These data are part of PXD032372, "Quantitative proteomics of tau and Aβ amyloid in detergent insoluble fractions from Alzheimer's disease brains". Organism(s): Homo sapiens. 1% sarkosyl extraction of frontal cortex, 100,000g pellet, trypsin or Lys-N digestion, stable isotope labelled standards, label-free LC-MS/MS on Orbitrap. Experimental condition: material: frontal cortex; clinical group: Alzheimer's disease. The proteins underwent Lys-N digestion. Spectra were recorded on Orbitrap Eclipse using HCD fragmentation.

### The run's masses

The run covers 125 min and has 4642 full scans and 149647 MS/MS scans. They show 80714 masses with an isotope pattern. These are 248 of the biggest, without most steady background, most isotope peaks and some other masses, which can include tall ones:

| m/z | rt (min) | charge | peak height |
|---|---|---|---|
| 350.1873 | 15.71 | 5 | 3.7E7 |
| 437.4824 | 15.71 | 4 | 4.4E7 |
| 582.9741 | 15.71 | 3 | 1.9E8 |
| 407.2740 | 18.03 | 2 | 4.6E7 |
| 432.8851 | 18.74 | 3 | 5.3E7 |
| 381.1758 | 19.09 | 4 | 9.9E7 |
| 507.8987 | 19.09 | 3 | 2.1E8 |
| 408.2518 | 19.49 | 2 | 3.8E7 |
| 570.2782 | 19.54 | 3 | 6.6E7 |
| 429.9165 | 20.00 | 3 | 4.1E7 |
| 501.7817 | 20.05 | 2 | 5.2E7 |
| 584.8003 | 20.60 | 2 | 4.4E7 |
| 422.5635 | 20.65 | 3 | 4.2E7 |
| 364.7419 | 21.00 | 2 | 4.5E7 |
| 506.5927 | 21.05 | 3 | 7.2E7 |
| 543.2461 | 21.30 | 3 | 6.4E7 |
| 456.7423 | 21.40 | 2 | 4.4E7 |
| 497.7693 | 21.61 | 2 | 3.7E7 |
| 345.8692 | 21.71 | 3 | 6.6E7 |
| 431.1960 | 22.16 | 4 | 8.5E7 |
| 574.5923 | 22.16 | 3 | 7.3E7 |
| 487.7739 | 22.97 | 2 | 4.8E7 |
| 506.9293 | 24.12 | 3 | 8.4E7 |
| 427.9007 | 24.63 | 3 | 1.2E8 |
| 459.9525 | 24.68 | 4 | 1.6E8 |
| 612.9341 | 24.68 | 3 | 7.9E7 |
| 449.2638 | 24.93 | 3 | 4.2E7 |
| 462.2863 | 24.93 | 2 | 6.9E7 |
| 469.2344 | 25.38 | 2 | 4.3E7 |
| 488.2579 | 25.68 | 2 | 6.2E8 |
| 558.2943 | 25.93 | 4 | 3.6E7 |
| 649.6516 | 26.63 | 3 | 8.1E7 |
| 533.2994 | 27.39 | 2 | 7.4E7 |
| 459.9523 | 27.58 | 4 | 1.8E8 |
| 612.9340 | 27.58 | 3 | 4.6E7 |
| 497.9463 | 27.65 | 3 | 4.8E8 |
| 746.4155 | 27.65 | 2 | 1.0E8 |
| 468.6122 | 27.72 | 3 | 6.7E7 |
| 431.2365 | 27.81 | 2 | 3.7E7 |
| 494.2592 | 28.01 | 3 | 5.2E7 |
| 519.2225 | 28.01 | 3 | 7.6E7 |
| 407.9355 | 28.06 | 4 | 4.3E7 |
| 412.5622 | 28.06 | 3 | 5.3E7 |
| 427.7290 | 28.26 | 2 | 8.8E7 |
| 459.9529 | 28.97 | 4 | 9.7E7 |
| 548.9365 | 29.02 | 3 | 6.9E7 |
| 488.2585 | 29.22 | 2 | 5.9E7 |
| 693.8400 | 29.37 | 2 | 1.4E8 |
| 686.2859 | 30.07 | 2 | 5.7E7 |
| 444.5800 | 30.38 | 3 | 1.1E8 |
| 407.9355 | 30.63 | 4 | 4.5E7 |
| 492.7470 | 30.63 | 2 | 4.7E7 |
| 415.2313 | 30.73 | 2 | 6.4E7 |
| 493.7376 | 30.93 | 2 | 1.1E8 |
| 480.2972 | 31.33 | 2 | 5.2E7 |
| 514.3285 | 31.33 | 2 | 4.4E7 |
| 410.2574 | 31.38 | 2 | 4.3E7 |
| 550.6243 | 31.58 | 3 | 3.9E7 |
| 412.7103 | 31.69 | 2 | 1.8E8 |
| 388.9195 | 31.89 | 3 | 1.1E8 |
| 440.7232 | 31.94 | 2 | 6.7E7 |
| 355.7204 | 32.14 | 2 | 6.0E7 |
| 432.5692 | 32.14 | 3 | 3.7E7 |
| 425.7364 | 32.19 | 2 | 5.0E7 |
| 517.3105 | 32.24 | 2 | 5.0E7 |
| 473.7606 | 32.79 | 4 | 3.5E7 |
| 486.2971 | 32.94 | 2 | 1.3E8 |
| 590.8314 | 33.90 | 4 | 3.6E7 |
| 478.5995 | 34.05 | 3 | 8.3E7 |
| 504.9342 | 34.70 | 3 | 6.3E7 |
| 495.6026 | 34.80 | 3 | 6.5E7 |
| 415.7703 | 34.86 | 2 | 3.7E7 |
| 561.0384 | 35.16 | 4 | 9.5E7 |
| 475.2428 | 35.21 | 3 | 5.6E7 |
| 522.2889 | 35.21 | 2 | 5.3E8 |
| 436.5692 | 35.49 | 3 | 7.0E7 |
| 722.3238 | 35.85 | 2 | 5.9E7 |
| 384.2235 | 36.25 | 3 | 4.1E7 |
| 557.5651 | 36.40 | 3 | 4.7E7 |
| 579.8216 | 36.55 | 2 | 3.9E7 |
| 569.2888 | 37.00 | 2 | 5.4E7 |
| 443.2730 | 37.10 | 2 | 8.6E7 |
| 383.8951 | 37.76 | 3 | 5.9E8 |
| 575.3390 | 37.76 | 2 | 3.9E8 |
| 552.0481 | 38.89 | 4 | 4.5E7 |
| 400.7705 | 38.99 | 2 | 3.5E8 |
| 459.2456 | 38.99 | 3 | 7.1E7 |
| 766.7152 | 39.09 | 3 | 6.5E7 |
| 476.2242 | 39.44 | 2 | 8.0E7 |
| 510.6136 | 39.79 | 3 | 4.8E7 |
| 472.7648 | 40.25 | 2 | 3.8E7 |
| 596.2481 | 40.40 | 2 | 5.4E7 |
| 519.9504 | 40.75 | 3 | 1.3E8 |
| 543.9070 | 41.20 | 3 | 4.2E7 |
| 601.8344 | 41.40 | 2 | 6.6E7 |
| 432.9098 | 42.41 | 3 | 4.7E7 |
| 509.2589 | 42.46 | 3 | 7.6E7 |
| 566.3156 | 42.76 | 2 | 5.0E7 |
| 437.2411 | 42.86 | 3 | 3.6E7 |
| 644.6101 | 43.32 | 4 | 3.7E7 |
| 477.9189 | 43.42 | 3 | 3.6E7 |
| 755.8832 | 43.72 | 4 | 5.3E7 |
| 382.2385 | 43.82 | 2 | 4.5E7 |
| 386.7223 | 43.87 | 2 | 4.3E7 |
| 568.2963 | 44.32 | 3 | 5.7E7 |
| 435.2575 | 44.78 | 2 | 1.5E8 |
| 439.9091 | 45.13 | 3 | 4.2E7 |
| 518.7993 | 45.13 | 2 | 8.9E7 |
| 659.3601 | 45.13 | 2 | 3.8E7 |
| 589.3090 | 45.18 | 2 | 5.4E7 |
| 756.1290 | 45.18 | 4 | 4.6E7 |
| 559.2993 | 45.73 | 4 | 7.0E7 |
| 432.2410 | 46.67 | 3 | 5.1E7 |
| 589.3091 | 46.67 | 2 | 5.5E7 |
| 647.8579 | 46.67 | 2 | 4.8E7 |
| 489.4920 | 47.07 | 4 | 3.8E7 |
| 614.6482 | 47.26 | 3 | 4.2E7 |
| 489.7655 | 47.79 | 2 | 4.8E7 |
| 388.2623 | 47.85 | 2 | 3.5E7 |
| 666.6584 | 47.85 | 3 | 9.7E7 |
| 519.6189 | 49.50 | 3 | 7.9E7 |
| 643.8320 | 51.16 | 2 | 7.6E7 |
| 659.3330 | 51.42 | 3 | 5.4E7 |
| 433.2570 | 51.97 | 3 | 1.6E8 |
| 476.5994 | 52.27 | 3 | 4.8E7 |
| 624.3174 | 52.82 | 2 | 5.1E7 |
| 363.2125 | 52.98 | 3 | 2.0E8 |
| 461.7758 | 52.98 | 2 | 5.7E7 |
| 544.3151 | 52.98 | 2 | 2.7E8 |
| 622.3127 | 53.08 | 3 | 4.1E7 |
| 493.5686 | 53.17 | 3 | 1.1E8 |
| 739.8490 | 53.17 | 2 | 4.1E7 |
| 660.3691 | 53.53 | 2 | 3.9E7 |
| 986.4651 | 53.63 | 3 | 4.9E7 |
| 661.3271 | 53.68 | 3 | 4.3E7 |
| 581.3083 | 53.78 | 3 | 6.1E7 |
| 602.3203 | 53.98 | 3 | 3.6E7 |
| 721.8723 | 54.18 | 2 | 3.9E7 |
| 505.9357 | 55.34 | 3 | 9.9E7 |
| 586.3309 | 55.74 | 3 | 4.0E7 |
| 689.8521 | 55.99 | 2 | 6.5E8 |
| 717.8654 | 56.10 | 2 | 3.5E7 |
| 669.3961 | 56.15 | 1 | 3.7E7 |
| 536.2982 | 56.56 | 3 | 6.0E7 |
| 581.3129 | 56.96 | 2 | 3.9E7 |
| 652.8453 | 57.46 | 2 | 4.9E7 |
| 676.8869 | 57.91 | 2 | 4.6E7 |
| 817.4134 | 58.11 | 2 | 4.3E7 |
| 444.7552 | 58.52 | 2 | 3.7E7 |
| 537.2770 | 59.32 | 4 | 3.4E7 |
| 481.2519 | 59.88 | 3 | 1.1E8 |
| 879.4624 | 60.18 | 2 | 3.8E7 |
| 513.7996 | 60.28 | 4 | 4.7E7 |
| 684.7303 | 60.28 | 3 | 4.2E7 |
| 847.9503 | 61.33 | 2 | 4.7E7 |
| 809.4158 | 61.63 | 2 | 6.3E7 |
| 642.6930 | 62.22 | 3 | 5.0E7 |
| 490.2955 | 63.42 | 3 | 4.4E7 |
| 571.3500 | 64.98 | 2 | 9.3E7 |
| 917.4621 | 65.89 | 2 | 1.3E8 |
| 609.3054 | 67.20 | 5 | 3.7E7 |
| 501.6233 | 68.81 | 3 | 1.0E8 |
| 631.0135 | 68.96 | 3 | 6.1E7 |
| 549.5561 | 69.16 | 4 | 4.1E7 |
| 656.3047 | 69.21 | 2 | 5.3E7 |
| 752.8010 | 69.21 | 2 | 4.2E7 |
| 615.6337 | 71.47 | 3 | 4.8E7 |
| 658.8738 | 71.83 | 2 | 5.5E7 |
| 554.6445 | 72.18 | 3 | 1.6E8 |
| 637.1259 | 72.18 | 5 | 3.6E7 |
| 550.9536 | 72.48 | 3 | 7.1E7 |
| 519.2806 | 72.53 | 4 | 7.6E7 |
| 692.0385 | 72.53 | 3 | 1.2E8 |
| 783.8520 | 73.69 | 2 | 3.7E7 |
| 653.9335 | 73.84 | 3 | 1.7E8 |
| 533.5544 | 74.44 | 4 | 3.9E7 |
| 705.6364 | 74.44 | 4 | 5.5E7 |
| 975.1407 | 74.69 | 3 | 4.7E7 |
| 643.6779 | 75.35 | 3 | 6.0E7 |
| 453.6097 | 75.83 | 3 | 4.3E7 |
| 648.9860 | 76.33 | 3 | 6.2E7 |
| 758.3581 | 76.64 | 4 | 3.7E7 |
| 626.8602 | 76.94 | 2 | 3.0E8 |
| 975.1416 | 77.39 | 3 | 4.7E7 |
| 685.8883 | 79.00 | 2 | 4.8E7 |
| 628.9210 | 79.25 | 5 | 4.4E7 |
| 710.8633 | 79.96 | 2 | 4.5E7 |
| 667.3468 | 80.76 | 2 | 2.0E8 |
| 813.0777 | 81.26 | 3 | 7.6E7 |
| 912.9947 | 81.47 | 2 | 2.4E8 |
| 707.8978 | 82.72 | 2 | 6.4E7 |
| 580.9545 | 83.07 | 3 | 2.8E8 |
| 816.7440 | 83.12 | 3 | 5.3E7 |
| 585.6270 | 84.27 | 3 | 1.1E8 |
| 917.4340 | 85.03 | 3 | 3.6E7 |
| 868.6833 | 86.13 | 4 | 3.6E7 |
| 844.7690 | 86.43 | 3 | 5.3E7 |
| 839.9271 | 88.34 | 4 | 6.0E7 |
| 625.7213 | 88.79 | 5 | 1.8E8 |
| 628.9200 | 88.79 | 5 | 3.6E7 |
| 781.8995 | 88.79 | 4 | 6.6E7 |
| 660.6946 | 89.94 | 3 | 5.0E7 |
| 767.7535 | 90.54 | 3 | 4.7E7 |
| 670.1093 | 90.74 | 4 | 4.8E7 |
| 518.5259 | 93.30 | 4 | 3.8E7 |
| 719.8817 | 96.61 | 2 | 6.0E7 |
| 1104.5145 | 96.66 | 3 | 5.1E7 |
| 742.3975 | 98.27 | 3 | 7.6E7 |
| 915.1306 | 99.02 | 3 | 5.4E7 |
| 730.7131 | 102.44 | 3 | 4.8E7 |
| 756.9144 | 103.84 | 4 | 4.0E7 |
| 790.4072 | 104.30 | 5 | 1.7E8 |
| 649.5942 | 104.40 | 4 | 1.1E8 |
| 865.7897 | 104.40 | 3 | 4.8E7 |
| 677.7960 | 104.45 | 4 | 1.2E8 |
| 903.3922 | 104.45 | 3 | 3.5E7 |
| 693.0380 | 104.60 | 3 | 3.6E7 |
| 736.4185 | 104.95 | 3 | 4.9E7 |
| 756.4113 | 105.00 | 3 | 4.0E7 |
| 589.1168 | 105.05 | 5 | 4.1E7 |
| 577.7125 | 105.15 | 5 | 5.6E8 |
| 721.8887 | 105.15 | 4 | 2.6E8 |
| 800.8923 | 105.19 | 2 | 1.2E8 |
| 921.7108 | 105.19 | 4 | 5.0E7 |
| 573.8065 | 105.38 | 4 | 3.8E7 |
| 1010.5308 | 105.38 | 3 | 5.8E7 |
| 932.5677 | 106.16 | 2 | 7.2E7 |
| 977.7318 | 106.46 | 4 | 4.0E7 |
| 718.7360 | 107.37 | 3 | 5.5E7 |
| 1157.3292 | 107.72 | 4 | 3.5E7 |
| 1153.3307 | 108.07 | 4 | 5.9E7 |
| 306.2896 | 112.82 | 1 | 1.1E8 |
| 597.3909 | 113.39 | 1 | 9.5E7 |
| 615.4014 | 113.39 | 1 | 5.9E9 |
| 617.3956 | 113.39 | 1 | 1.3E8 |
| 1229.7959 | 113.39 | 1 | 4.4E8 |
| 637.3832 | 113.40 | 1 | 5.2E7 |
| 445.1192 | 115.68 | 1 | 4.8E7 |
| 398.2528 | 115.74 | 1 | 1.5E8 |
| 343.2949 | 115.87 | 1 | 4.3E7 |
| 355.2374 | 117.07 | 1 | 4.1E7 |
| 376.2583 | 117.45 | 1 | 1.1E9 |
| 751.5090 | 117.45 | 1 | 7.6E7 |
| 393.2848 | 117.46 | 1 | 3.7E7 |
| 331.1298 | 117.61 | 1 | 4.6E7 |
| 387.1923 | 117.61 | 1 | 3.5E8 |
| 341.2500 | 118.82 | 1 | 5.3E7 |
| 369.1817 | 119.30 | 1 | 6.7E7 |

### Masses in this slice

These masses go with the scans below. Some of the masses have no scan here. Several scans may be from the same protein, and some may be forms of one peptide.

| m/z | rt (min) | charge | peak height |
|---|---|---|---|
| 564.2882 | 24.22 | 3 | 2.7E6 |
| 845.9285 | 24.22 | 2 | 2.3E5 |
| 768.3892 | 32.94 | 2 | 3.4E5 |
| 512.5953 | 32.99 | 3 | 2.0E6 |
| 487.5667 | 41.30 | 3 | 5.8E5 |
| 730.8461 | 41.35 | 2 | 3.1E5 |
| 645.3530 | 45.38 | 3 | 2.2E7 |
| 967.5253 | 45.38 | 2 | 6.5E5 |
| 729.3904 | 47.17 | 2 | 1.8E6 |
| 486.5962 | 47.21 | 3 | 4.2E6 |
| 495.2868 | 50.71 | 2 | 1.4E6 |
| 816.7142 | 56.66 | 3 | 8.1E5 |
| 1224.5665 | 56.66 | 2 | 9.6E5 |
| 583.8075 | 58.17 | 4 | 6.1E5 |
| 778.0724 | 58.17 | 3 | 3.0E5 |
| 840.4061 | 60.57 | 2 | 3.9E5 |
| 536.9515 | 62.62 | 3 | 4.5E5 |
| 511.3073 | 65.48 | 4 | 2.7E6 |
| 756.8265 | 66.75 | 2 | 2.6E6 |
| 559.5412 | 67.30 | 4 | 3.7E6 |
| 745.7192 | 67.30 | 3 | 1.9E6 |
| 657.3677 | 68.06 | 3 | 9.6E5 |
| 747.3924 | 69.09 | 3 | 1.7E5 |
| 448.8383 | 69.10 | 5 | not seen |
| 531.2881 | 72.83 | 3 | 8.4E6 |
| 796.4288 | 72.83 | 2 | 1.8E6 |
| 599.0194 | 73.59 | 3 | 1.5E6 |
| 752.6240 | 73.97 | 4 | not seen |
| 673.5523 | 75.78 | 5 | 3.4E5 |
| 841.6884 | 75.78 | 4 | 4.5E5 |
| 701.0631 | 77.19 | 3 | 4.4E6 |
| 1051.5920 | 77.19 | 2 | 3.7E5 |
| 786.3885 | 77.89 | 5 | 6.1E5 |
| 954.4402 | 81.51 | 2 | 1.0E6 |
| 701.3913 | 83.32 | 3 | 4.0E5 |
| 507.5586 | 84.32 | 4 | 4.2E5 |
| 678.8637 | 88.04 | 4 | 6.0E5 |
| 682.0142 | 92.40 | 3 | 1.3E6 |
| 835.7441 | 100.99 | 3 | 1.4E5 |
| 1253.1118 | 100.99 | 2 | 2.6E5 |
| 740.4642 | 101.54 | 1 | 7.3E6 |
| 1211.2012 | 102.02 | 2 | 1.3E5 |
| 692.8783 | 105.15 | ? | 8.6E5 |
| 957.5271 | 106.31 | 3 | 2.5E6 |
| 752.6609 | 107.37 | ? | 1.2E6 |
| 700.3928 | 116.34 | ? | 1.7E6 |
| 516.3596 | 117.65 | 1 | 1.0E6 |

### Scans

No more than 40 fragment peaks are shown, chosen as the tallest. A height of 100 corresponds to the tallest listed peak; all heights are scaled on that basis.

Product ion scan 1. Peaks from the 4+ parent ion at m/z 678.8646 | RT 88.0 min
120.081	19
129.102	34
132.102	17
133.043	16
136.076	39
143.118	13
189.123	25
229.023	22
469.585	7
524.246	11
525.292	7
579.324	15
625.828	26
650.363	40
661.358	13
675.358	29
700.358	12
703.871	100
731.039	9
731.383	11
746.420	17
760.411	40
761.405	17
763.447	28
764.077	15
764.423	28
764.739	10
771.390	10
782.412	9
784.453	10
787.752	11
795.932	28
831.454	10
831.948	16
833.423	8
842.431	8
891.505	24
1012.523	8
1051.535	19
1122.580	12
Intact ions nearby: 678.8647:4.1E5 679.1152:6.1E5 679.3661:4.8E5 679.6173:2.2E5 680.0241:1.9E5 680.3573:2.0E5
Interpreted peaks: 132.10 y1, 189.12 y2, 579.32 y5, 650.36 y6, 763.45 y7, 891.51 y8, 1051.54 y9, 1122.58 y10, 784.45 b8, 525.29 b11++, 625.83 b14++, 675.36 b15++, 703.87 b16++, 469.59 b16+++, 760.41 b17++, 795.93 b18++, 831.45 b19++, 764.08 b24+++, 787.75 b25+++, 746.42 y7-NH3, 120.08 b3-H2O++, 133.04 Imm-C(cam), 136.08 Imm-Y, 831.95 b19++ isotope
Likeliest peptide: KAGESVLVHGASGGVGLAAC(cam)QIARAYGL
ID confidence: firm
Source protein: Quinone oxidoreductase (CRYZ, Q08257)

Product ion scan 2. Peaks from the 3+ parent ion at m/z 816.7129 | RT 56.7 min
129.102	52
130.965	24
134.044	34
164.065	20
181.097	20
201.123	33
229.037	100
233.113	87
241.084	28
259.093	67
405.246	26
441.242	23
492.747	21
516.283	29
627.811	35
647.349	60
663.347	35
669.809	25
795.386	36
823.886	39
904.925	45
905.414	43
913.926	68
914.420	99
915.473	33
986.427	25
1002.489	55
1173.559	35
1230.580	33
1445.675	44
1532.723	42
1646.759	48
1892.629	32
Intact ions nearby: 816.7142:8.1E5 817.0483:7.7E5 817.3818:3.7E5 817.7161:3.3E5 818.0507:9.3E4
Interpreted peaks: 134.04 y1, 233.11 y2, 405.25 b3, 647.35 b6, 915.47 b10, 1002.49 b11, 1173.56 b14, 1230.58 b15, 1445.68 b18, 1532.72 b19, 1646.76 b21, 823.89 b21++, 516.28 b4-NH3, 492.75 b11-H2O++, 913.93 b23-H2O++, 914.42 b23-NH3++, 259.09 EE internal
Likeliest peptide: KLYQGGPGGGSGGGGSGASGGPTIEEVD
ID confidence: good
Source protein: Heat shock-related 70 kDa protein 2 (HSPA2, P54652)

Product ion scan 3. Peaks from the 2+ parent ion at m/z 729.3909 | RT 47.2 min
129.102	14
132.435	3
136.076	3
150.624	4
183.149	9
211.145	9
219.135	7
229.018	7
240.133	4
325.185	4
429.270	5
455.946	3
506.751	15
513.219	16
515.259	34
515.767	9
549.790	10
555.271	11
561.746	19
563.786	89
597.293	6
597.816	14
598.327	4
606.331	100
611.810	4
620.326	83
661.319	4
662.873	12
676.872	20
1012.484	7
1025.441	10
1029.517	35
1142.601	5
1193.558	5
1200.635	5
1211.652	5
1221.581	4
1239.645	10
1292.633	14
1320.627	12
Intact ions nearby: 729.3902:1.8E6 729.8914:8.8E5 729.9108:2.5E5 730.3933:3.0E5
Interpreted peaks: 219.14 y2, 429.27 y4, 1200.64 y10, 1029.52 b8, 515.26 b8++, 563.79 b9++, 1239.65 b10, 620.33 b10++, 676.87 b11++, 240.13 b2-H2O, 1012.48 b8-NH3, 506.75 b8-NH3++, 555.27 b9-NH3++, 611.81 b10-NH3++, 1211.65 a10, 183.15 PI-CO internal, 211.15 PI internal, 325.19 NPI internal
Likeliest peptide: KELERVC(cam)NPIIS
ID confidence: good
Source protein: Heat shock-related 70 kDa protein 2 (HSPA2, P54652)

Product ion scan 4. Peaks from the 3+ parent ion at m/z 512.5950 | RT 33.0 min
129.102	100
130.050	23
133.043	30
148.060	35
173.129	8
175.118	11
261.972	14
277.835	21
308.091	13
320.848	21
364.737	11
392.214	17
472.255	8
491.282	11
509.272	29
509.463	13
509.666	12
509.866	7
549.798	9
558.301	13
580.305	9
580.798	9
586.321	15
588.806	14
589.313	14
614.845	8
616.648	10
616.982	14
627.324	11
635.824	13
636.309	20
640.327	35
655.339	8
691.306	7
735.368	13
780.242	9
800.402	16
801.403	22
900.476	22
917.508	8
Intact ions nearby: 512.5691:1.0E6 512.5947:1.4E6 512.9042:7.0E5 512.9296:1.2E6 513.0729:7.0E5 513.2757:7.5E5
Interpreted peaks: 148.06 y1, 308.09 y2, 636.31 y5, 735.37 y6, 586.32 b5, 801.40 b7, 900.48 b8, 558.30 b10++, 614.85 b11++, 130.05 y1-H2O, 655.34 b6-H2O, 549.80 b10-NH3++, 133.04 Imm-C(cam)
Likeliest peptide: KQLSESQVKSLC(cam)E
ID confidence: firm
Source protein: Serine/threonine-protein phosphatase 2A catalytic subunit alpha isoform (PPP2CA, P67775)

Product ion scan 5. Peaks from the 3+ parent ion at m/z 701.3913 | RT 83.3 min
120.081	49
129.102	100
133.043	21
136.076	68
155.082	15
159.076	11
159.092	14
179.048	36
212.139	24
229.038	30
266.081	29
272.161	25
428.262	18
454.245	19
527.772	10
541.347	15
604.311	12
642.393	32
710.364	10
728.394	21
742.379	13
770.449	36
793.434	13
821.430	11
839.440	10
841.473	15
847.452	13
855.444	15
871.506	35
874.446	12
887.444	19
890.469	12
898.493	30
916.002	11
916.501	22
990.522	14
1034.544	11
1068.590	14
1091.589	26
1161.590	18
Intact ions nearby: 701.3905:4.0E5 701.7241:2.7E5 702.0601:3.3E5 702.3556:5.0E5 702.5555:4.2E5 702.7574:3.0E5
Interpreted peaks: 272.16 y3, 428.26 y4, 541.35 y5, 642.39 y6, 770.45 y7, 871.51 y8, 1034.54 y9, 1091.59 y10, 728.39 b7, 841.47 b8, 898.49 b9, 1068.59 b11, 916.00 b17++, 136.08 Imm-Y, 916.50 b17++ isotope
Likeliest peptide: KVNN(deam)ASLIGLGYTQTLRPGV
ID confidence: tentative
Next best: KVN(deam)NASLIGLGYTQTLRPGV - tentative
The site of the modification is ambiguous.
Source protein: Non-selective voltage-gated ion channel VDAC3 (VDAC3, Q9Y277)

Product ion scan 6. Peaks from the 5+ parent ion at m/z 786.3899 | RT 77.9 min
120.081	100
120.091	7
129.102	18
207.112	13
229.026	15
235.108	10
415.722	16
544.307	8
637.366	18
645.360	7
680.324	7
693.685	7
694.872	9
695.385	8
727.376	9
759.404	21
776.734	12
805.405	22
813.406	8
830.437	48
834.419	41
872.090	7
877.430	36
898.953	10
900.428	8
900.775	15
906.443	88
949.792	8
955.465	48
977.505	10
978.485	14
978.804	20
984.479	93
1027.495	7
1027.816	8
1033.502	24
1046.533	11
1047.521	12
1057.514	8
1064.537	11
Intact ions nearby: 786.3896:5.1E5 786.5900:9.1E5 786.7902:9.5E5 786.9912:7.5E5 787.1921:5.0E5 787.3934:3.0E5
Interpreted peaks: 637.37 y11++, 694.87 y12++, 727.38 y19+++, 805.41 y21+++, 834.42 y22+++, 877.43 y23+++, 906.44 y24+++, 955.47 y25+++, 984.48 y26+++, 1033.50 y27+++, 544.31 b5, 645.36 b6, 759.40 b7, 830.44 b8, 415.72 b8++, 977.51 b9, 1064.54 b10, 207.11 b4-H2O++, 813.41 b8-NH3, 1046.53 b10-H2O, 1047.52 b10-NH3, 235.11 FS internal, 120.08 Imm-F
Likeliest peptide: KSQSLTNAFSFSESSFFRSSANEDEAKAETIRSLR
ID confidence: good
Source protein: Synapsin-2 (SYN2, Q92777)

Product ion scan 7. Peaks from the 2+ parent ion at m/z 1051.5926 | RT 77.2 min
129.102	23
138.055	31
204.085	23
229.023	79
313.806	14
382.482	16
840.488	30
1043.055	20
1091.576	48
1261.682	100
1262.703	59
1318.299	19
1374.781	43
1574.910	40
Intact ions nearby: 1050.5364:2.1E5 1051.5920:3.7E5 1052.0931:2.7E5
Interpreted peaks: 1091.58 y10, 1261.68 y12, 1374.78 y13, 840.49 b8
Likeliest peptide: KVNNASLIGLGYTQTLRPGV with an M+1 precursor
ID confidence: tentative
Source protein: Non-selective voltage-gated ion channel VDAC3 (VDAC3, Q9Y277), if the peptide is right

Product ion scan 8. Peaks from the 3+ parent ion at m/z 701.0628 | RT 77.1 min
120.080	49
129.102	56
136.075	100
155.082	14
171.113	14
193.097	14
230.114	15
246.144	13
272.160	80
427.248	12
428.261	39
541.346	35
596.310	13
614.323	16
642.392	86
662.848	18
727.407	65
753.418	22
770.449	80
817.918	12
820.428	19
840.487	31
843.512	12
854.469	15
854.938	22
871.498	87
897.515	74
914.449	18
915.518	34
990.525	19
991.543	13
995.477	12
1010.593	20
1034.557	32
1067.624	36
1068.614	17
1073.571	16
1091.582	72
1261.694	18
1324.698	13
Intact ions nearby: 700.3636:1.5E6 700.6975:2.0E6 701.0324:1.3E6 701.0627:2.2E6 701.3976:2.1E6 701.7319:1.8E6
Interpreted peaks: 272.16 y3, 428.26 y4, 541.35 y5, 642.39 y6, 770.45 y7, 871.50 y8, 1034.56 y9, 1091.58 y10, 1261.69 y12, 614.32 b6, 727.41 b7, 840.49 b8, 897.52 b9, 1010.59 b10, 1067.62 b11, 915.52 b17++, 753.42 y7-NH3, 854.47 y8-NH3, 427.25 y8-H2O++, 1073.57 y10-H2O, 596.31 b6-H2O, 155.08 PG internal, 171.11 IG internal, 230.11 TQ internal, 136.08 Imm-Y
Likeliest peptide: KVNNASLIGLGYTQTLRPGV
ID confidence: firm
Source protein: Non-selective voltage-gated ion channel VDAC3 (VDAC3, Q9Y277)

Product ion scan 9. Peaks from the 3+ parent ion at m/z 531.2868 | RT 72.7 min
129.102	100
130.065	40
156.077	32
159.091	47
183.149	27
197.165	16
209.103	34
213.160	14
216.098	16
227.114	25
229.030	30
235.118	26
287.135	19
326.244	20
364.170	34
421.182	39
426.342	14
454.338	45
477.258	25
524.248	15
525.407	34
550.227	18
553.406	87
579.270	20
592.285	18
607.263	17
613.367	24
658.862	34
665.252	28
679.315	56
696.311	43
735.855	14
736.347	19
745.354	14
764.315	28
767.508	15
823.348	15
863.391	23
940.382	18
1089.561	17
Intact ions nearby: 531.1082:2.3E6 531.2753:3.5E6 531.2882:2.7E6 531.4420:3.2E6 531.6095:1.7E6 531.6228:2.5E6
Interpreted peaks: 696.31 y6, 940.38 y8, 454.34 b4, 553.41 b5, 767.51 b7, 658.86 b12++, 426.34 a4, 326.24 VLL internal, 421.18 PHAD internal, 607.26 PHADW internal, 159.09 Imm-W
Likeliest peptide: KVLLVVDEPHADWA
ID confidence: good
Source protein: Synapsin-2 (SYN2, Q92777)

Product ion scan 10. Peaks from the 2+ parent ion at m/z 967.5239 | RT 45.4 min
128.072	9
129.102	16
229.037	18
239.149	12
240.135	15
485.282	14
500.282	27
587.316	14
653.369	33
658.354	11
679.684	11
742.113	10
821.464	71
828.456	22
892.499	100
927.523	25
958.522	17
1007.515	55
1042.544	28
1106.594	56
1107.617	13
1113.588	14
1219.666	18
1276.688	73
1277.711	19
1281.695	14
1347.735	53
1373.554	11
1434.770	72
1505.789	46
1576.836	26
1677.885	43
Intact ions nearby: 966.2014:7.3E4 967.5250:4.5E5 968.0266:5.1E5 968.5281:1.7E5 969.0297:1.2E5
Interpreted peaks: 485.28 y5, 653.37 y7, 821.46 y9, 892.50 y10, 1007.52 y11, 1106.59 y12, 1219.67 y13, 1276.69 y14, 1347.74 y15, 1434.77 y16, 1505.79 y17, 1576.84 y18, 1677.89 y19, 500.28 b5, 587.32 b6, 658.35 b7, 828.46 b9, 927.52 b10, 1042.54 b11, 1113.59 b12, 1281.70 b14, 239.15 b2-H2O, 240.14 b2-NH3, 958.52 prec-H2O++
Likeliest peptide: KQTAASAGLVDAPAPAPAAAR
ID confidence: firm
Source protein: Synapsin-2 (SYN2, Q92777)

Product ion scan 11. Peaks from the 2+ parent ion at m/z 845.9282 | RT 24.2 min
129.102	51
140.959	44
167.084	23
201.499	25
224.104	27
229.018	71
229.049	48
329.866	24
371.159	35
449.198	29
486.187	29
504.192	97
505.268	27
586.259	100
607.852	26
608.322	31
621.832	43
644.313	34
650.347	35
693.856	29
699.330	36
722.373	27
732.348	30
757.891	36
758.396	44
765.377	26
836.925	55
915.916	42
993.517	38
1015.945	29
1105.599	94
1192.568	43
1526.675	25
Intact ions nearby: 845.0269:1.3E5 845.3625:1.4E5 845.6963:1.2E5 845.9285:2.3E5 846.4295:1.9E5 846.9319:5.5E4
Interpreted peaks: 449.20 y6, 586.26 y7, 699.33 y8, 1192.57 y12, 732.35 y15++, 765.38 b7, 1105.60 b10, 621.83 b11++, 650.35 b12++, 693.86 b13++, 722.37 b14++, 757.89 b15++, 836.93 prec-H2O++, 758.40 b15++ isotope
Likeliest peptide: KVAEAHENIIHGSGATG
ID confidence: firm
Source protein: Quinone oxidoreductase (CRYZ, Q08257)

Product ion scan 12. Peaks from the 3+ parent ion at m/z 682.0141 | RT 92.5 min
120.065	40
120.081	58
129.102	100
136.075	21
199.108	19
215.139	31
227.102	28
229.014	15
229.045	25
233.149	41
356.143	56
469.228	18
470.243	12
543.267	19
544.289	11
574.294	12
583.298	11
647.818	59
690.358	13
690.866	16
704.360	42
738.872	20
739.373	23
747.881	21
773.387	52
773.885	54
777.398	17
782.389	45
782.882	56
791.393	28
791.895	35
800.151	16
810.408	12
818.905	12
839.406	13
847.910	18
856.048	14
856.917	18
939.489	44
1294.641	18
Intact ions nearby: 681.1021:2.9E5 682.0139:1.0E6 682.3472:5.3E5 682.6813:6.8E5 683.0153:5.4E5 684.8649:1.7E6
Interpreted peaks: 120.07 y1, 233.15 y2, 939.49 b8, 470.24 b8++, 583.30 b10++, 1294.64 b11, 647.82 b11++, 704.36 b12++, 747.88 b13++, 791.39 b14++, 856.92 b15++, 215.14 y2-H2O, 574.29 b10-H2O++, 738.87 b13-H2O++, 739.37 b13-NH3++, 782.39 b14-H2O++, 782.88 b14-NH3++, 847.91 b15-H2O++, 199.11 PE-CO internal, 227.10 PE internal, 356.14 PEE internal, 469.23 PEEI internal, 120.08 Imm-F, 791.90 b14++ isotope
Likeliest peptide: KGETKTFFPEEISSMVLT
ID confidence: firm
Source protein: Heat shock-related 70 kDa protein 2 (HSPA2, P54652)

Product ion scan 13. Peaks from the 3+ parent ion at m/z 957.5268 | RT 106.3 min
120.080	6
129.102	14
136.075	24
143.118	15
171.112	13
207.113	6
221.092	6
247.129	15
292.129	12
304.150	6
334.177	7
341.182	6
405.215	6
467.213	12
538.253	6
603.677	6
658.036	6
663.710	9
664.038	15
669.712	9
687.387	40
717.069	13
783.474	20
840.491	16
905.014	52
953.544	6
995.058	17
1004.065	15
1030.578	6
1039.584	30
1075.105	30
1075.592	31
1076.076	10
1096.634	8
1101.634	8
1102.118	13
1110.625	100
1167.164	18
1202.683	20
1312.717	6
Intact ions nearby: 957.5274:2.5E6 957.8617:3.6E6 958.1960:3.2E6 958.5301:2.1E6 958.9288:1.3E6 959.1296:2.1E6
Interpreted peaks: 247.13 y2, 304.15 y3, 467.21 y4, 538.25 y5, 783.47 b15++, 840.49 b16++, 905.01 b17++, 953.54 b18++, 1004.07 b19++, 1039.58 b20++, 1075.11 b21++, 1110.63 b22++, 1167.16 b23++, 1202.68 b24++, 1312.72 b26++, 995.06 b19-H2O++, 1030.58 b20-H2O++, 1102.12 b22-NH3++, 143.12 GL-CO internal, 171.11 GL internal, 221.09 YG internal, 292.13 AYG internal, 334.18 YGL internal, 341.18 PTAA internal, 405.22 IAYG internal, 136.08 Imm-Y
Likeliest peptide: KDAGTITGLNVLRIINEPTAAAIAYGLD
ID confidence: good
Source protein: Heat shock-related 70 kDa protein 2 (HSPA2, P54652)

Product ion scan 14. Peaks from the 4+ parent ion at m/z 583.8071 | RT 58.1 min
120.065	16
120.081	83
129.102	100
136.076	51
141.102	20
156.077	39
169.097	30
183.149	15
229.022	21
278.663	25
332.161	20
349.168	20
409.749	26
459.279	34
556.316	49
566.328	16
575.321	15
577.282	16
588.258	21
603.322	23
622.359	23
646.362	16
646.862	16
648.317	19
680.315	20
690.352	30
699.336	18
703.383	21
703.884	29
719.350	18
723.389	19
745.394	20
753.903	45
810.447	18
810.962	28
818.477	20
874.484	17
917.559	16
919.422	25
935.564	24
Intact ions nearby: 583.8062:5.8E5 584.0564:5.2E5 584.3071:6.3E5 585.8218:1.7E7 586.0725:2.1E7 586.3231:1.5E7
Interpreted peaks: 120.07 y1, 603.32 y5, 690.35 y6, 919.42 y8, 622.36 b6, 935.56 b9, 409.75 b8-H2O++, 917.56 b9-H2O, 459.28 b9-H2O++, 332.16 PAY internal, 120.08 Imm-F, 136.08 Imm-Y
Likeliest peptide: KVHSAVITVPAYFNDSQRQAT
ID confidence: good
Source protein: Heat shock-related 70 kDa protein 2 (HSPA2, P54652)

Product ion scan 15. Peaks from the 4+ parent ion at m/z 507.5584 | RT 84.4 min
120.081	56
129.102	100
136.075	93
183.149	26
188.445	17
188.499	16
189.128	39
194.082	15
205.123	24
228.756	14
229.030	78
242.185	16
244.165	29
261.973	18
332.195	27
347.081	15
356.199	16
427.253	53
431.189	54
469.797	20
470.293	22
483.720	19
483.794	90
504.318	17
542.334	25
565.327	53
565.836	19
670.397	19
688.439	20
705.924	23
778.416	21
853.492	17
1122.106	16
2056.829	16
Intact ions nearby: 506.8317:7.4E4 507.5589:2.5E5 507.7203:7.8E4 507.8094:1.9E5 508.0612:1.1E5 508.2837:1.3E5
Interpreted peaks: 244.17 y2, 504.32 y4, 688.44 y6, 853.49 b7, 427.25 b7++, 483.79 b8++, 565.33 b9++, 670.40 b11++, 242.19 IK internal, 332.20 AIF internal, 542.33 PIAIF internal, 120.08 Imm-F, 136.08 Imm-Y
Likeliest peptide: KRLQQAQLYPIAIFIKP
ID confidence: good
Source protein: Disks large homolog 3 (DLG3, Q92796)

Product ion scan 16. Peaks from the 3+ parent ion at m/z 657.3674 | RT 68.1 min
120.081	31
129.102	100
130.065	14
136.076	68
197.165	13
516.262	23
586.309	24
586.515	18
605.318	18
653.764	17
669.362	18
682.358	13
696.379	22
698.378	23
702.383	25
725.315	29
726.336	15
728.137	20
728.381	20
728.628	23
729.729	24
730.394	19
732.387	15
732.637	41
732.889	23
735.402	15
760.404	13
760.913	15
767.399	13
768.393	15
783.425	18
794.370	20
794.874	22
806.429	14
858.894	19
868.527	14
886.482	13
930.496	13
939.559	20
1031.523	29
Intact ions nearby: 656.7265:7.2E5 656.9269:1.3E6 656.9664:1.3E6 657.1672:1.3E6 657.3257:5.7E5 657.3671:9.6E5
Interpreted peaks: 605.32 y5, 1031.52 y9, 516.26 y9++, 868.53 b8, 939.56 b9
Likeliest peptide: KLLQSIGQAPESISEKEL
ID confidence: tentative
Source protein: NEDD8-activating enzyme E1 regulatory subunit (NAE1, Q13564), if the peptide is right

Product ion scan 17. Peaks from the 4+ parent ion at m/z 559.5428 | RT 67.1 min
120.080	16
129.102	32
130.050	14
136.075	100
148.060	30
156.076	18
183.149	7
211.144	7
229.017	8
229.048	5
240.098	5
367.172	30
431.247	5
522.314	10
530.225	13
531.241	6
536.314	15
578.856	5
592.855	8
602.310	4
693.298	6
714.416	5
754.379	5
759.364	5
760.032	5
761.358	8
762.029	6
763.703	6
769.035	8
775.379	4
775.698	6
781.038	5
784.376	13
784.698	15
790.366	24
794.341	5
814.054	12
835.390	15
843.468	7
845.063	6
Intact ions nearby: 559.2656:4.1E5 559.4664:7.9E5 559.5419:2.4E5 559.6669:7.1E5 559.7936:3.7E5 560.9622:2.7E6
Interpreted peaks: 156.08 y1, 367.17 y3, 693.30 y5, 794.34 y6, 761.36 y12++, 714.42 b7, 431.25 b8++, 536.31 b10++, 592.86 b11++, 843.47 b8-H2O, 183.15 PL-CO internal, 211.14 PL internal, 120.08 Imm-F, 136.08 Imm-Y
Likeliest peptide: KTLGGEKFPLIEQTYYPNH
ID confidence: good
Source protein: Synapsin-2 (SYN2, Q92777)

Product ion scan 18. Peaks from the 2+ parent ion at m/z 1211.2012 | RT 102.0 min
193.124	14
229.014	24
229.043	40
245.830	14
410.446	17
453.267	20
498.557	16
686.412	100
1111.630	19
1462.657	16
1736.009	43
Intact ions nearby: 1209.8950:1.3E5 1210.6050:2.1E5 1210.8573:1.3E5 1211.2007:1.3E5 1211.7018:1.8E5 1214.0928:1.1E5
Interpreted peaks: 686.41 y6, 1111.63 b11, 1736.01 b17
Likeliest peptide: KIIEGGAAQKDGRLQIGDRLLAV
ID confidence: tentative
Next best: AKAKSRSSRAGLQFPVGRVHRL - speculative
Different peptides fit this precursor.
Source protein: Disks large homolog 3 (DLG3, Q92796), if the peptide is right

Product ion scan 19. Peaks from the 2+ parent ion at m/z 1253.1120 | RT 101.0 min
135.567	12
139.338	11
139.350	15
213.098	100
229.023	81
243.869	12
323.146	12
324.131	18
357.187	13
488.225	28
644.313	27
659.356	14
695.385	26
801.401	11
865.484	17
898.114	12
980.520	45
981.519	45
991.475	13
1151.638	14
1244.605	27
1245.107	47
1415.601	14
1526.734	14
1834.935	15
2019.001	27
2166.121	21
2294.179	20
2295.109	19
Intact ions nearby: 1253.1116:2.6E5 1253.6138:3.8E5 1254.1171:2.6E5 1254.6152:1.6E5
Interpreted peaks: 213.10 y2, 488.23 y4, 644.31 y6, 357.19 b3, 695.39 b7, 865.48 b9, 980.52 b10, 323.15 y3-H2O, 324.13 y3-NH3, 1244.61 prec-NH3++, 981.52 b10 isotope, 1245.11 prec-NH3++ isotope
Likeliest peptide: (ac)-SARGPAIGIDLGTTYSC(cam)VGVFQHG
ID confidence: good
Source protein: Heat shock-related 70 kDa protein 2 (HSPA2, P54652)

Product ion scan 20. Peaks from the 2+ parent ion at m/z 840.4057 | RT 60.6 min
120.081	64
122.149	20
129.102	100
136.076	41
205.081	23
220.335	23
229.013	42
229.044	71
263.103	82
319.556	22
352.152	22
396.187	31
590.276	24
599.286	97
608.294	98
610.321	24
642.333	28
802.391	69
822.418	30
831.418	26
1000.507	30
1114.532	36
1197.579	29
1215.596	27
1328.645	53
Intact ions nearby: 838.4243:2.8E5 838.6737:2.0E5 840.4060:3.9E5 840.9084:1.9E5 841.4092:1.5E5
Interpreted peaks: 205.08 y2, 352.15 y3, 802.39 b7, 1000.51 b9, 1114.53 b10, 1215.60 b11, 608.29 b11++, 1328.65 b12, 1197.58 b11-H2O, 599.29 b11-H2O++, 831.42 prec-H2O++, 263.10 FD internal, 120.08 Imm-F
Likeliest peptide: KNQVAM(ox)NPTNTIFDA
ID confidence: good
Source protein: Heat shock-related 70 kDa protein 2 (HSPA2, P54652)

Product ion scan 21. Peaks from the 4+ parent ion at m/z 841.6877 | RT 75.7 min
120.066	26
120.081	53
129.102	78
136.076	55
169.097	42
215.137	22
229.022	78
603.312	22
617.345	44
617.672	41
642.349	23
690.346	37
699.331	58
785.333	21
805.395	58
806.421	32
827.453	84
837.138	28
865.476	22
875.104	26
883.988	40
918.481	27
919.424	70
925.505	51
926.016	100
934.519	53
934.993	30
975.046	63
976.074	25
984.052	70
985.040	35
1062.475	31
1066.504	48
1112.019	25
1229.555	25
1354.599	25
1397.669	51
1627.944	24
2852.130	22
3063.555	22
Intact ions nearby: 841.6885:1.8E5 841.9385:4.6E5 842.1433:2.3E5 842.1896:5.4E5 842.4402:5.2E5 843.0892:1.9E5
Relative to scan 14, the neutral mass is about 1031.52 Da heavier. Shared peaks include scan 14's y1, y5, y6 and y8.
Interpreted peaks: 120.07 y1, 603.31 y5, 690.35 y6, 919.42 y8, 1066.50 y9, 1229.56 y10, 1397.67 y12, 699.33 y12++, 642.35 b6, 805.40 b7, 918.48 b8, 827.45 b16++, 883.99 b17++, 934.52 b18++, 984.05 b19++, 925.51 b18-H2O++, 926.02 b18-NH3++, 975.05 b19-H2O++, 169.10 PA internal, 120.08 Imm-F, 136.08 Imm-Y
Likeliest peptide: KEIAEAYLGGKVHSAVITVPAYFNDSQRQAT
ID confidence: good
Source protein: Heat shock-related 70 kDa protein 2 (HSPA2, P54652)

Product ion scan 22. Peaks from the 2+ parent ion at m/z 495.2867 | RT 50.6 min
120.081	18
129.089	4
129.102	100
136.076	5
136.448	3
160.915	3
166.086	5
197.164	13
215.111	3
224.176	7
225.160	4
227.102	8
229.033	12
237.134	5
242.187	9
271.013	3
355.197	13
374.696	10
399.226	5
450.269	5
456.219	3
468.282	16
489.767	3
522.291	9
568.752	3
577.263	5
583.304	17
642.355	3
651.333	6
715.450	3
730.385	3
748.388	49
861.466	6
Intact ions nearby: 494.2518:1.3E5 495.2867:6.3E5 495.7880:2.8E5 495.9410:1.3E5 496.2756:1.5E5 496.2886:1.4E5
Interpreted peaks: 166.09 y1, 522.29 y4, 651.33 y5, 748.39 y6, 374.70 y6++, 861.47 y7, 242.19 b2, 468.28 b4, 224.18 b2-H2O, 225.16 b2-NH3, 450.27 b4-H2O, 227.10 PE internal, 355.20 PEK internal, 583.30 PEKLD internal, 120.08 Imm-F
Likeliest peptide: KLPEKLDF
ID confidence: firm
Source protein: Quinone oxidoreductase (CRYZ, Q08257)

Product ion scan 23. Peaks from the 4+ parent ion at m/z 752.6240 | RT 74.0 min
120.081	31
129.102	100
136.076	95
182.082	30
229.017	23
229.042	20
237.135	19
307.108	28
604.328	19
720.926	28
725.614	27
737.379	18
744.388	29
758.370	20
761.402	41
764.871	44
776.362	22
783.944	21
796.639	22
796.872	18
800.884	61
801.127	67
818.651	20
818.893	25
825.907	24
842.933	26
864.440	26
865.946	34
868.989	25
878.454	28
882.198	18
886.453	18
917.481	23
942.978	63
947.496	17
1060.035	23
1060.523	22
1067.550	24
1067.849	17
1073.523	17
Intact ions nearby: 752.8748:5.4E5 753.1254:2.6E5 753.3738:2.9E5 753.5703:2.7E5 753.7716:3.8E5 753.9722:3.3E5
Interpreted peaks: 182.08 y1, 776.36 y7, 129.10 b2++, 604.33 b11++, 761.40 b15++, 842.93 b16++, 878.45 b17++, 942.98 b18++, 1060.04 b20++, 120.08 Imm-F, 136.08 Imm-Y
Likeliest peptide: KKGDRVFTSSTISGGYAEYALAADHTVY
ID confidence: good
Source protein: Quinone oxidoreductase (CRYZ, Q08257)

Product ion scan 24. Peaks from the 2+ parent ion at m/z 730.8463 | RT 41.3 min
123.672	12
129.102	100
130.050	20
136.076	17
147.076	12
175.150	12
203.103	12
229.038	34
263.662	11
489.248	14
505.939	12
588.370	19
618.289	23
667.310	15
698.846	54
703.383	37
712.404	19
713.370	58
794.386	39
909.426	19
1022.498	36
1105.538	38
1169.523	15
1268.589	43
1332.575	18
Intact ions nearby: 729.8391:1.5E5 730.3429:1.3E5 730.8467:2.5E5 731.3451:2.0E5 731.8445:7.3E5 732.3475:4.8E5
Interpreted peaks: 794.39 y7, 909.43 y8, 1022.50 y9, 1169.52 y10, 1332.58 y11, 667.31 b5, 1105.54 y10-CH4SO, 1268.59 y11-CH4SO, 698.85 prec-CH4SO++, 136.08 Imm-Y
Likeliest peptide: KYM(ox)LDC(cam)RTSLSA
ID confidence: good
Source protein: Non-selective voltage-gated ion channel VDAC3 (VDAC3, Q9Y277)

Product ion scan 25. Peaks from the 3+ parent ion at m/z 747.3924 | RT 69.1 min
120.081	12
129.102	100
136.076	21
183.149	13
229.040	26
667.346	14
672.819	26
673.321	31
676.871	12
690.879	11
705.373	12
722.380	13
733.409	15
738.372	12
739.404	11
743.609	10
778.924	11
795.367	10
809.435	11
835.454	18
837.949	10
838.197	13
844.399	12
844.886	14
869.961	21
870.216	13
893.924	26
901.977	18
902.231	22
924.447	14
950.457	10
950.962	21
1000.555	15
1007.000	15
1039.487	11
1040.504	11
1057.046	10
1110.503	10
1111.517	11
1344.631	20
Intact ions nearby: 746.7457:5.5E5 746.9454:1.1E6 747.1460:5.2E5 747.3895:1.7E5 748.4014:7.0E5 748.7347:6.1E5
Interpreted peaks: 667.35 y5, 738.37 y6, 924.45 y7, 1039.49 y8, 1110.50 y9, 1344.63 y11, 672.82 y11++, 844.40 y14++, 893.92 y15++, 950.46 y16++, 1007.00 y17++, 778.92 b14-NH3++, 120.08 Imm-F, 673.32 y11++ isotope, 950.96 y16++ isotope
Likeliest peptide: KVLLVVDEPHADWAKC(cam)FRG
ID confidence: firm
Source protein: Synapsin-2 (SYN2, Q92777)

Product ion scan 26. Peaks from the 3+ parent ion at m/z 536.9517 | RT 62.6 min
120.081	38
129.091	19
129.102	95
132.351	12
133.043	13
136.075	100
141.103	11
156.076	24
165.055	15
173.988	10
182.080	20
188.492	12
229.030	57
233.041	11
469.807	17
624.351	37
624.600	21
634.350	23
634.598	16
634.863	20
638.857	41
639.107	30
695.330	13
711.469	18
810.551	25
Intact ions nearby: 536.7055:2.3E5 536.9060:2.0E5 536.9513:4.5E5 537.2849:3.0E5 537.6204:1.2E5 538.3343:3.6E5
Interpreted peaks: 182.08 y1, 129.10 b2++, 711.47 b6, 810.55 b7, 469.81 b8++, 133.04 Imm-C(cam), 136.08 Imm-Y
Likeliest peptide: KKLLDLVQQSC(cam)NY
ID confidence: good
Source protein: NHP2-like protein 1 (SNU13, P55769)

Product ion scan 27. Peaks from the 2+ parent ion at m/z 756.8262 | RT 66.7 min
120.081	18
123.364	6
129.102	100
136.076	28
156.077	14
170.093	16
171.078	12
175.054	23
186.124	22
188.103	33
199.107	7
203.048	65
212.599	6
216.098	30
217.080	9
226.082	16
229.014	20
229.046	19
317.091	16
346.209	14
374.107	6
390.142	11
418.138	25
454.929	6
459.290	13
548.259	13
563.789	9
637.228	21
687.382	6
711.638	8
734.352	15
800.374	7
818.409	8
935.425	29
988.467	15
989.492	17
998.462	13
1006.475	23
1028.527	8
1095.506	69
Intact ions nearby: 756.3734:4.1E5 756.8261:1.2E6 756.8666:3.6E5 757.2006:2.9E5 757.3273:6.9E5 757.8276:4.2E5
Interpreted peaks: 346.21 y4, 459.29 y5, 734.35 y7, 998.46 y9, 1095.51 y10, 548.26 y10++, 203.05 b1, 317.09 b2, 418.14 b3, 175.05 a1, 390.14 a3, 637.23 PTYC(cam)D internal, 136.08 Imm-Y
Likeliest peptide: (ac)-C(cam)NTPTYC(cam)DLGKAA
ID confidence: firm
Source protein: Non-selective voltage-gated ion channel VDAC3 (VDAC3, Q9Y277)

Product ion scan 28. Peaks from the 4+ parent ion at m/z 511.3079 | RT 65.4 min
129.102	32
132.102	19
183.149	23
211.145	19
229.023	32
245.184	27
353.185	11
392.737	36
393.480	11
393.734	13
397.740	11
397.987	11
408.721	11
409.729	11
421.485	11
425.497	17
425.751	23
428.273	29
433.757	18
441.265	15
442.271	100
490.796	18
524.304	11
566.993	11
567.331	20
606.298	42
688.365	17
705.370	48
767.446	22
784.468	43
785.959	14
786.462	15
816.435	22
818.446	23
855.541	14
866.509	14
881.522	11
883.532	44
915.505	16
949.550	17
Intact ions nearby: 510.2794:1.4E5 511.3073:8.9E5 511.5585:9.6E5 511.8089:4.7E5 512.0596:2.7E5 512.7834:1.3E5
Interpreted peaks: 132.10 y1, 245.18 y2, 949.55 y8, 784.47 b7, 392.74 b7++, 883.53 b8, 442.27 b8++, 490.80 b9++, 785.96 b14++, 524.30 b14+++, 566.99 b15+++, 767.45 b7-NH3, 866.51 b8-NH3, 433.76 b8-NH3++, 855.54 a8, 183.15 PI-CO internal, 211.15 PI internal, 606.30 PKDHQ internal, 705.37 PKDHQV internal, 567.33 b15+++ isotope, 786.46 b14++ isotope
Likeliest peptide: KLRSDIAVPIPKDHQVLI
ID confidence: good
Source protein: Quinone oxidoreductase (CRYZ, Q08257)

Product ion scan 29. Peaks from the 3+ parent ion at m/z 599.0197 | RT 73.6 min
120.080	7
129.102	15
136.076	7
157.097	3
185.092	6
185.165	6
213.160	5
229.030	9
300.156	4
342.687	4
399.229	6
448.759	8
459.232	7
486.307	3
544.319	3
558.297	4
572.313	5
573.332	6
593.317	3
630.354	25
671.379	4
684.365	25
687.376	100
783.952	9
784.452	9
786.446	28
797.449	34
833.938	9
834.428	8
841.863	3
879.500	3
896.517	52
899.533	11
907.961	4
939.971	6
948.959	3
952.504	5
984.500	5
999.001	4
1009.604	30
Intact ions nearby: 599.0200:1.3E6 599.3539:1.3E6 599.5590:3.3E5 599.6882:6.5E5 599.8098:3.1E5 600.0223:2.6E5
Interpreted peaks: 486.31 y4, 573.33 y5, 630.35 y6, 687.38 y7, 786.45 y8, 899.53 y9, 684.37 b6, 342.69 b6++, 797.45 b7, 399.23 b7++, 896.52 b8, 448.76 b8++, 1009.60 b9, 783.95 b15++, 879.50 b8-NH3, 129.10 VG-CO internal, 157.10 VG internal, 185.17 IV-CO internal, 213.16 IV internal, 784.45 b15++ isotope
Likeliest peptide: KGQIQEIVLVGGSTRIP
ID confidence: firm
Source protein: Heat shock-related 70 kDa protein 2 (HSPA2, P54652)

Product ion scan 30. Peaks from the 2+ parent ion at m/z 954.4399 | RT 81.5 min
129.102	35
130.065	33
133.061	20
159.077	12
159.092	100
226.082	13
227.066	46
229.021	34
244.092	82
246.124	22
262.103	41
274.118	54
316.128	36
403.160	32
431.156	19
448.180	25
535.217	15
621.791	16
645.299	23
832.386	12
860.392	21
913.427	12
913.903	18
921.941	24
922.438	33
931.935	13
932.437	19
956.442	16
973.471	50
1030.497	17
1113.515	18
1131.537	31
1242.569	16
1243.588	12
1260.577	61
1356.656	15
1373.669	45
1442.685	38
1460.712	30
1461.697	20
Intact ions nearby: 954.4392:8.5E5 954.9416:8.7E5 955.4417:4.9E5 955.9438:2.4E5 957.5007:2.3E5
Interpreted peaks: 133.06 y1, 262.10 y2, 448.18 y3, 535.22 y4, 645.30 b5, 860.39 b7, 973.47 b8, 1030.50 b9, 1131.54 b10, 1260.58 b11, 1373.67 b12, 1460.71 b13, 244.09 y2-H2O, 431.16 y3-NH3, 956.44 b8-NH3, 1113.52 b10-H2O, 1242.57 b11-H2O, 621.79 b11-H2O++, 1356.66 b12-NH3, 1442.69 b13-H2O, 159.08 GT internal, 246.12 SW-CO internal, 274.12 SW internal, 316.13 WE internal, 403.16 SWE internal, 159.09 Imm-W
Likeliest peptide: KWNTDNTLGTEISWEN
ID confidence: firm
Source protein: Non-selective voltage-gated ion channel VDAC3 (VDAC3, Q9Y277)

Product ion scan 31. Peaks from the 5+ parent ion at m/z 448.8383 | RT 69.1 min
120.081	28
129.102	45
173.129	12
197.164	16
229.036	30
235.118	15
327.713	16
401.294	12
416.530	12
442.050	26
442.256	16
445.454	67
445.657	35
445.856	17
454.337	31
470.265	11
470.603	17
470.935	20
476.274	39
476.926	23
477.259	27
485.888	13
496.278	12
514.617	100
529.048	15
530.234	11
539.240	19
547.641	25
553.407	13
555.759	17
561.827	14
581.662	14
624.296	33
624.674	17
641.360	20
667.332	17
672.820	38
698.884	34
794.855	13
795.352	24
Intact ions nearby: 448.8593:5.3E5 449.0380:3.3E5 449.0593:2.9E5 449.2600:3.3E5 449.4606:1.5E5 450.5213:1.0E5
Interpreted peaks: 539.24 y4, 667.33 y5, 555.76 y9++, 624.30 y10++, 416.53 y10+++, 672.82 y11++, 794.86 y13++, 530.23 y13+++, 454.34 b4, 553.41 b5, 120.08 Imm-F, 795.35 y13++ isotope
Likeliest peptide: KVLLVVDEPHADWAKC(cam)FRG
ID confidence: good
Source protein: Synapsin-2 (SYN2, Q92777)

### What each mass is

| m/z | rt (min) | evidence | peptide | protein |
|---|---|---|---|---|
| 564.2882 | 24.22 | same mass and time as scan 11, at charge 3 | KVAEAHENIIHGSGATG | CRYZ |
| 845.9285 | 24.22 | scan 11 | KVAEAHENIIHGSGATG | CRYZ |
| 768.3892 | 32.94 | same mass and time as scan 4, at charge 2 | KQLSESQVKSLC(cam)E | PPP2CA |
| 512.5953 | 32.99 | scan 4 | KQLSESQVKSLC(cam)E | PPP2CA |
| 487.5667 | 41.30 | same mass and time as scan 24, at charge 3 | KYM(ox)LDC(cam)RTSLSA | VDAC3 |
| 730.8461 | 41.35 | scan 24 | KYM(ox)LDC(cam)RTSLSA | VDAC3 |
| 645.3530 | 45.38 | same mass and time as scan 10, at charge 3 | KQTAASAGLVDAPAPAPAAAR | SYN2 |
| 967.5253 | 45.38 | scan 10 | KQTAASAGLVDAPAPAPAAAR | SYN2 |
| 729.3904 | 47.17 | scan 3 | KELERVC(cam)NPIIS | HSPA2 |
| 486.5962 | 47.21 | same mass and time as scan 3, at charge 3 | KELERVC(cam)NPIIS | HSPA2 |
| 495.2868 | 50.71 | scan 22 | KLPEKLDF | CRYZ |
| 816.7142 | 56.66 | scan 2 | KLYQGGPGGGSGGGGSGASGGPTIEEVD | HSPA2 |
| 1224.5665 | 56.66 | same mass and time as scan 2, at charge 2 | KLYQGGPGGGSGGGGSGASGGPTIEEVD | HSPA2 |
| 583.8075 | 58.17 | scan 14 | KVHSAVITVPAYFNDSQRQAT | HSPA2 |
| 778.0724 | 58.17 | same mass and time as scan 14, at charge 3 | KVHSAVITVPAYFNDSQRQAT | HSPA2 |
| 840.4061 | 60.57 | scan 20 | KNQVAM(ox)NPTNTIFDA | HSPA2 |
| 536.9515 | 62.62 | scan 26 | KKLLDLVQQSC(cam)NY | SNU13 |
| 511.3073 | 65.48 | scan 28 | KLRSDIAVPIPKDHQVLI | CRYZ |
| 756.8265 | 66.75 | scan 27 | (ac)-C(cam)NTPTYC(cam)DLGKAA | VDAC3 |
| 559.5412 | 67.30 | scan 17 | KTLGGEKFPLIEQTYYPNH | SYN2 |
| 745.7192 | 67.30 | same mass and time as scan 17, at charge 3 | KTLGGEKFPLIEQTYYPNH | SYN2 |
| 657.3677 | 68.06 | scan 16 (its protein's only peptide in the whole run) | KLLQSIGQAPESISEKEL (uncertain) | NAE1, if the peptide is right (rests on one peptide) |
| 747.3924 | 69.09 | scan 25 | KVLLVVDEPHADWAKC(cam)FRG | SYN2 |
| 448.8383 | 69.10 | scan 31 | KVLLVVDEPHADWAKC(cam)FRG | SYN2 |
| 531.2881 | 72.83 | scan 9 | KVLLVVDEPHADWA | SYN2 |
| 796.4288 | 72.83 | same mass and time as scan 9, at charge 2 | KVLLVVDEPHADWA | SYN2 |
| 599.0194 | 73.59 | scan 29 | KGQIQEIVLVGGSTRIP | HSPA2 |
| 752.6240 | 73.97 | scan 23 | KKGDRVFTSSTISGGYAEYALAADHTVY | CRYZ |
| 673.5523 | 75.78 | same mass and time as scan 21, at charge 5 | KEIAEAYLGGKVHSAVITVPAYFNDSQRQAT | HSPA2 |
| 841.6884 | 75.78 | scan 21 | KEIAEAYLGGKVHSAVITVPAYFNDSQRQAT | HSPA2 |
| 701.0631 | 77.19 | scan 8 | KVNNASLIGLGYTQTLRPGV | VDAC3 |
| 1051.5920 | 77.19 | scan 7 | KVNNASLIGLGYTQTLRPGV with an M+1 precursor (uncertain) | VDAC3, if the peptide is right |
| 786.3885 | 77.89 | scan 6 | KSQSLTNAFSFSESSFFRSSANEDEAKAETIRSLR | SYN2 |
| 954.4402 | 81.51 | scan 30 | KWNTDNTLGTEISWEN | VDAC3 |
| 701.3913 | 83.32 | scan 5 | KVNN(deam)ASLIGLGYTQTLRPGV (site uncertain) | VDAC3 |
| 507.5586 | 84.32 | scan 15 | KRLQQAQLYPIAIFIKP | DLG3 |
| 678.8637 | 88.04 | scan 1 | KAGESVLVHGASGGVGLAAC(cam)QIARAYGL | CRYZ |
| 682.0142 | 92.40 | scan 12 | KGETKTFFPEEISSMVLT | HSPA2 |
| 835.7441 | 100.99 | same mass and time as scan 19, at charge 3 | (ac)-SARGPAIGIDLGTTYSC(cam)VGVFQHG | HSPA2 |
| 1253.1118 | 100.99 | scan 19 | (ac)-SARGPAIGIDLGTTYSC(cam)VGVFQHG | HSPA2 |
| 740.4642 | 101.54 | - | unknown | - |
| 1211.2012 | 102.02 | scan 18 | KIIEGGAAQKDGRLQIGDRLLAV (uncertain) | DLG3, if the peptide is right |
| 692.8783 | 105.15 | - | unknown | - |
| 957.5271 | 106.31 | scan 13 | KDAGTITGLNVLRIINEPTAAAIAYGLD | HSPA2 |
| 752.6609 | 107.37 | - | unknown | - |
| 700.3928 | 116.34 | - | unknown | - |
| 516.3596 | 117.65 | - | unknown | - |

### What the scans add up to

- Scans 1, 11, 22, 23 and 28: 5 peptides of Quinone oxidoreductase (CRYZ, Q08257). These scans cover residues 23-40, 88-123, 147-174 and 307-323 of its 329 residues.
- Scans 2, 3, 12, 13, 14, 19, 20, 21 and 29: 9 peptides of Heat shock-related 70 kDa protein 2 (HSPA2, P54652). These scans cover residues 2-25, 57-71, 109-126, 129-187, 331-347 and 600-639 of its 639 residues.
- Scans 5, 8, 24, 27 and 30: 4 peptides of Non-selective voltage-gated ion channel VDAC3 (VDAC3, Q9Y277). These scans cover residues 2-14, 74-89 and 224-255 of its 283 residues. Scan 7 may belong here too.
- Scans 6, 9, 10, 17, 25 and 31: 5 peptides of Synapsin-2 (SYN2, Q92777). These scans cover residues 91-111, 114-132, 237-255 and 539-573 of its 582 residues.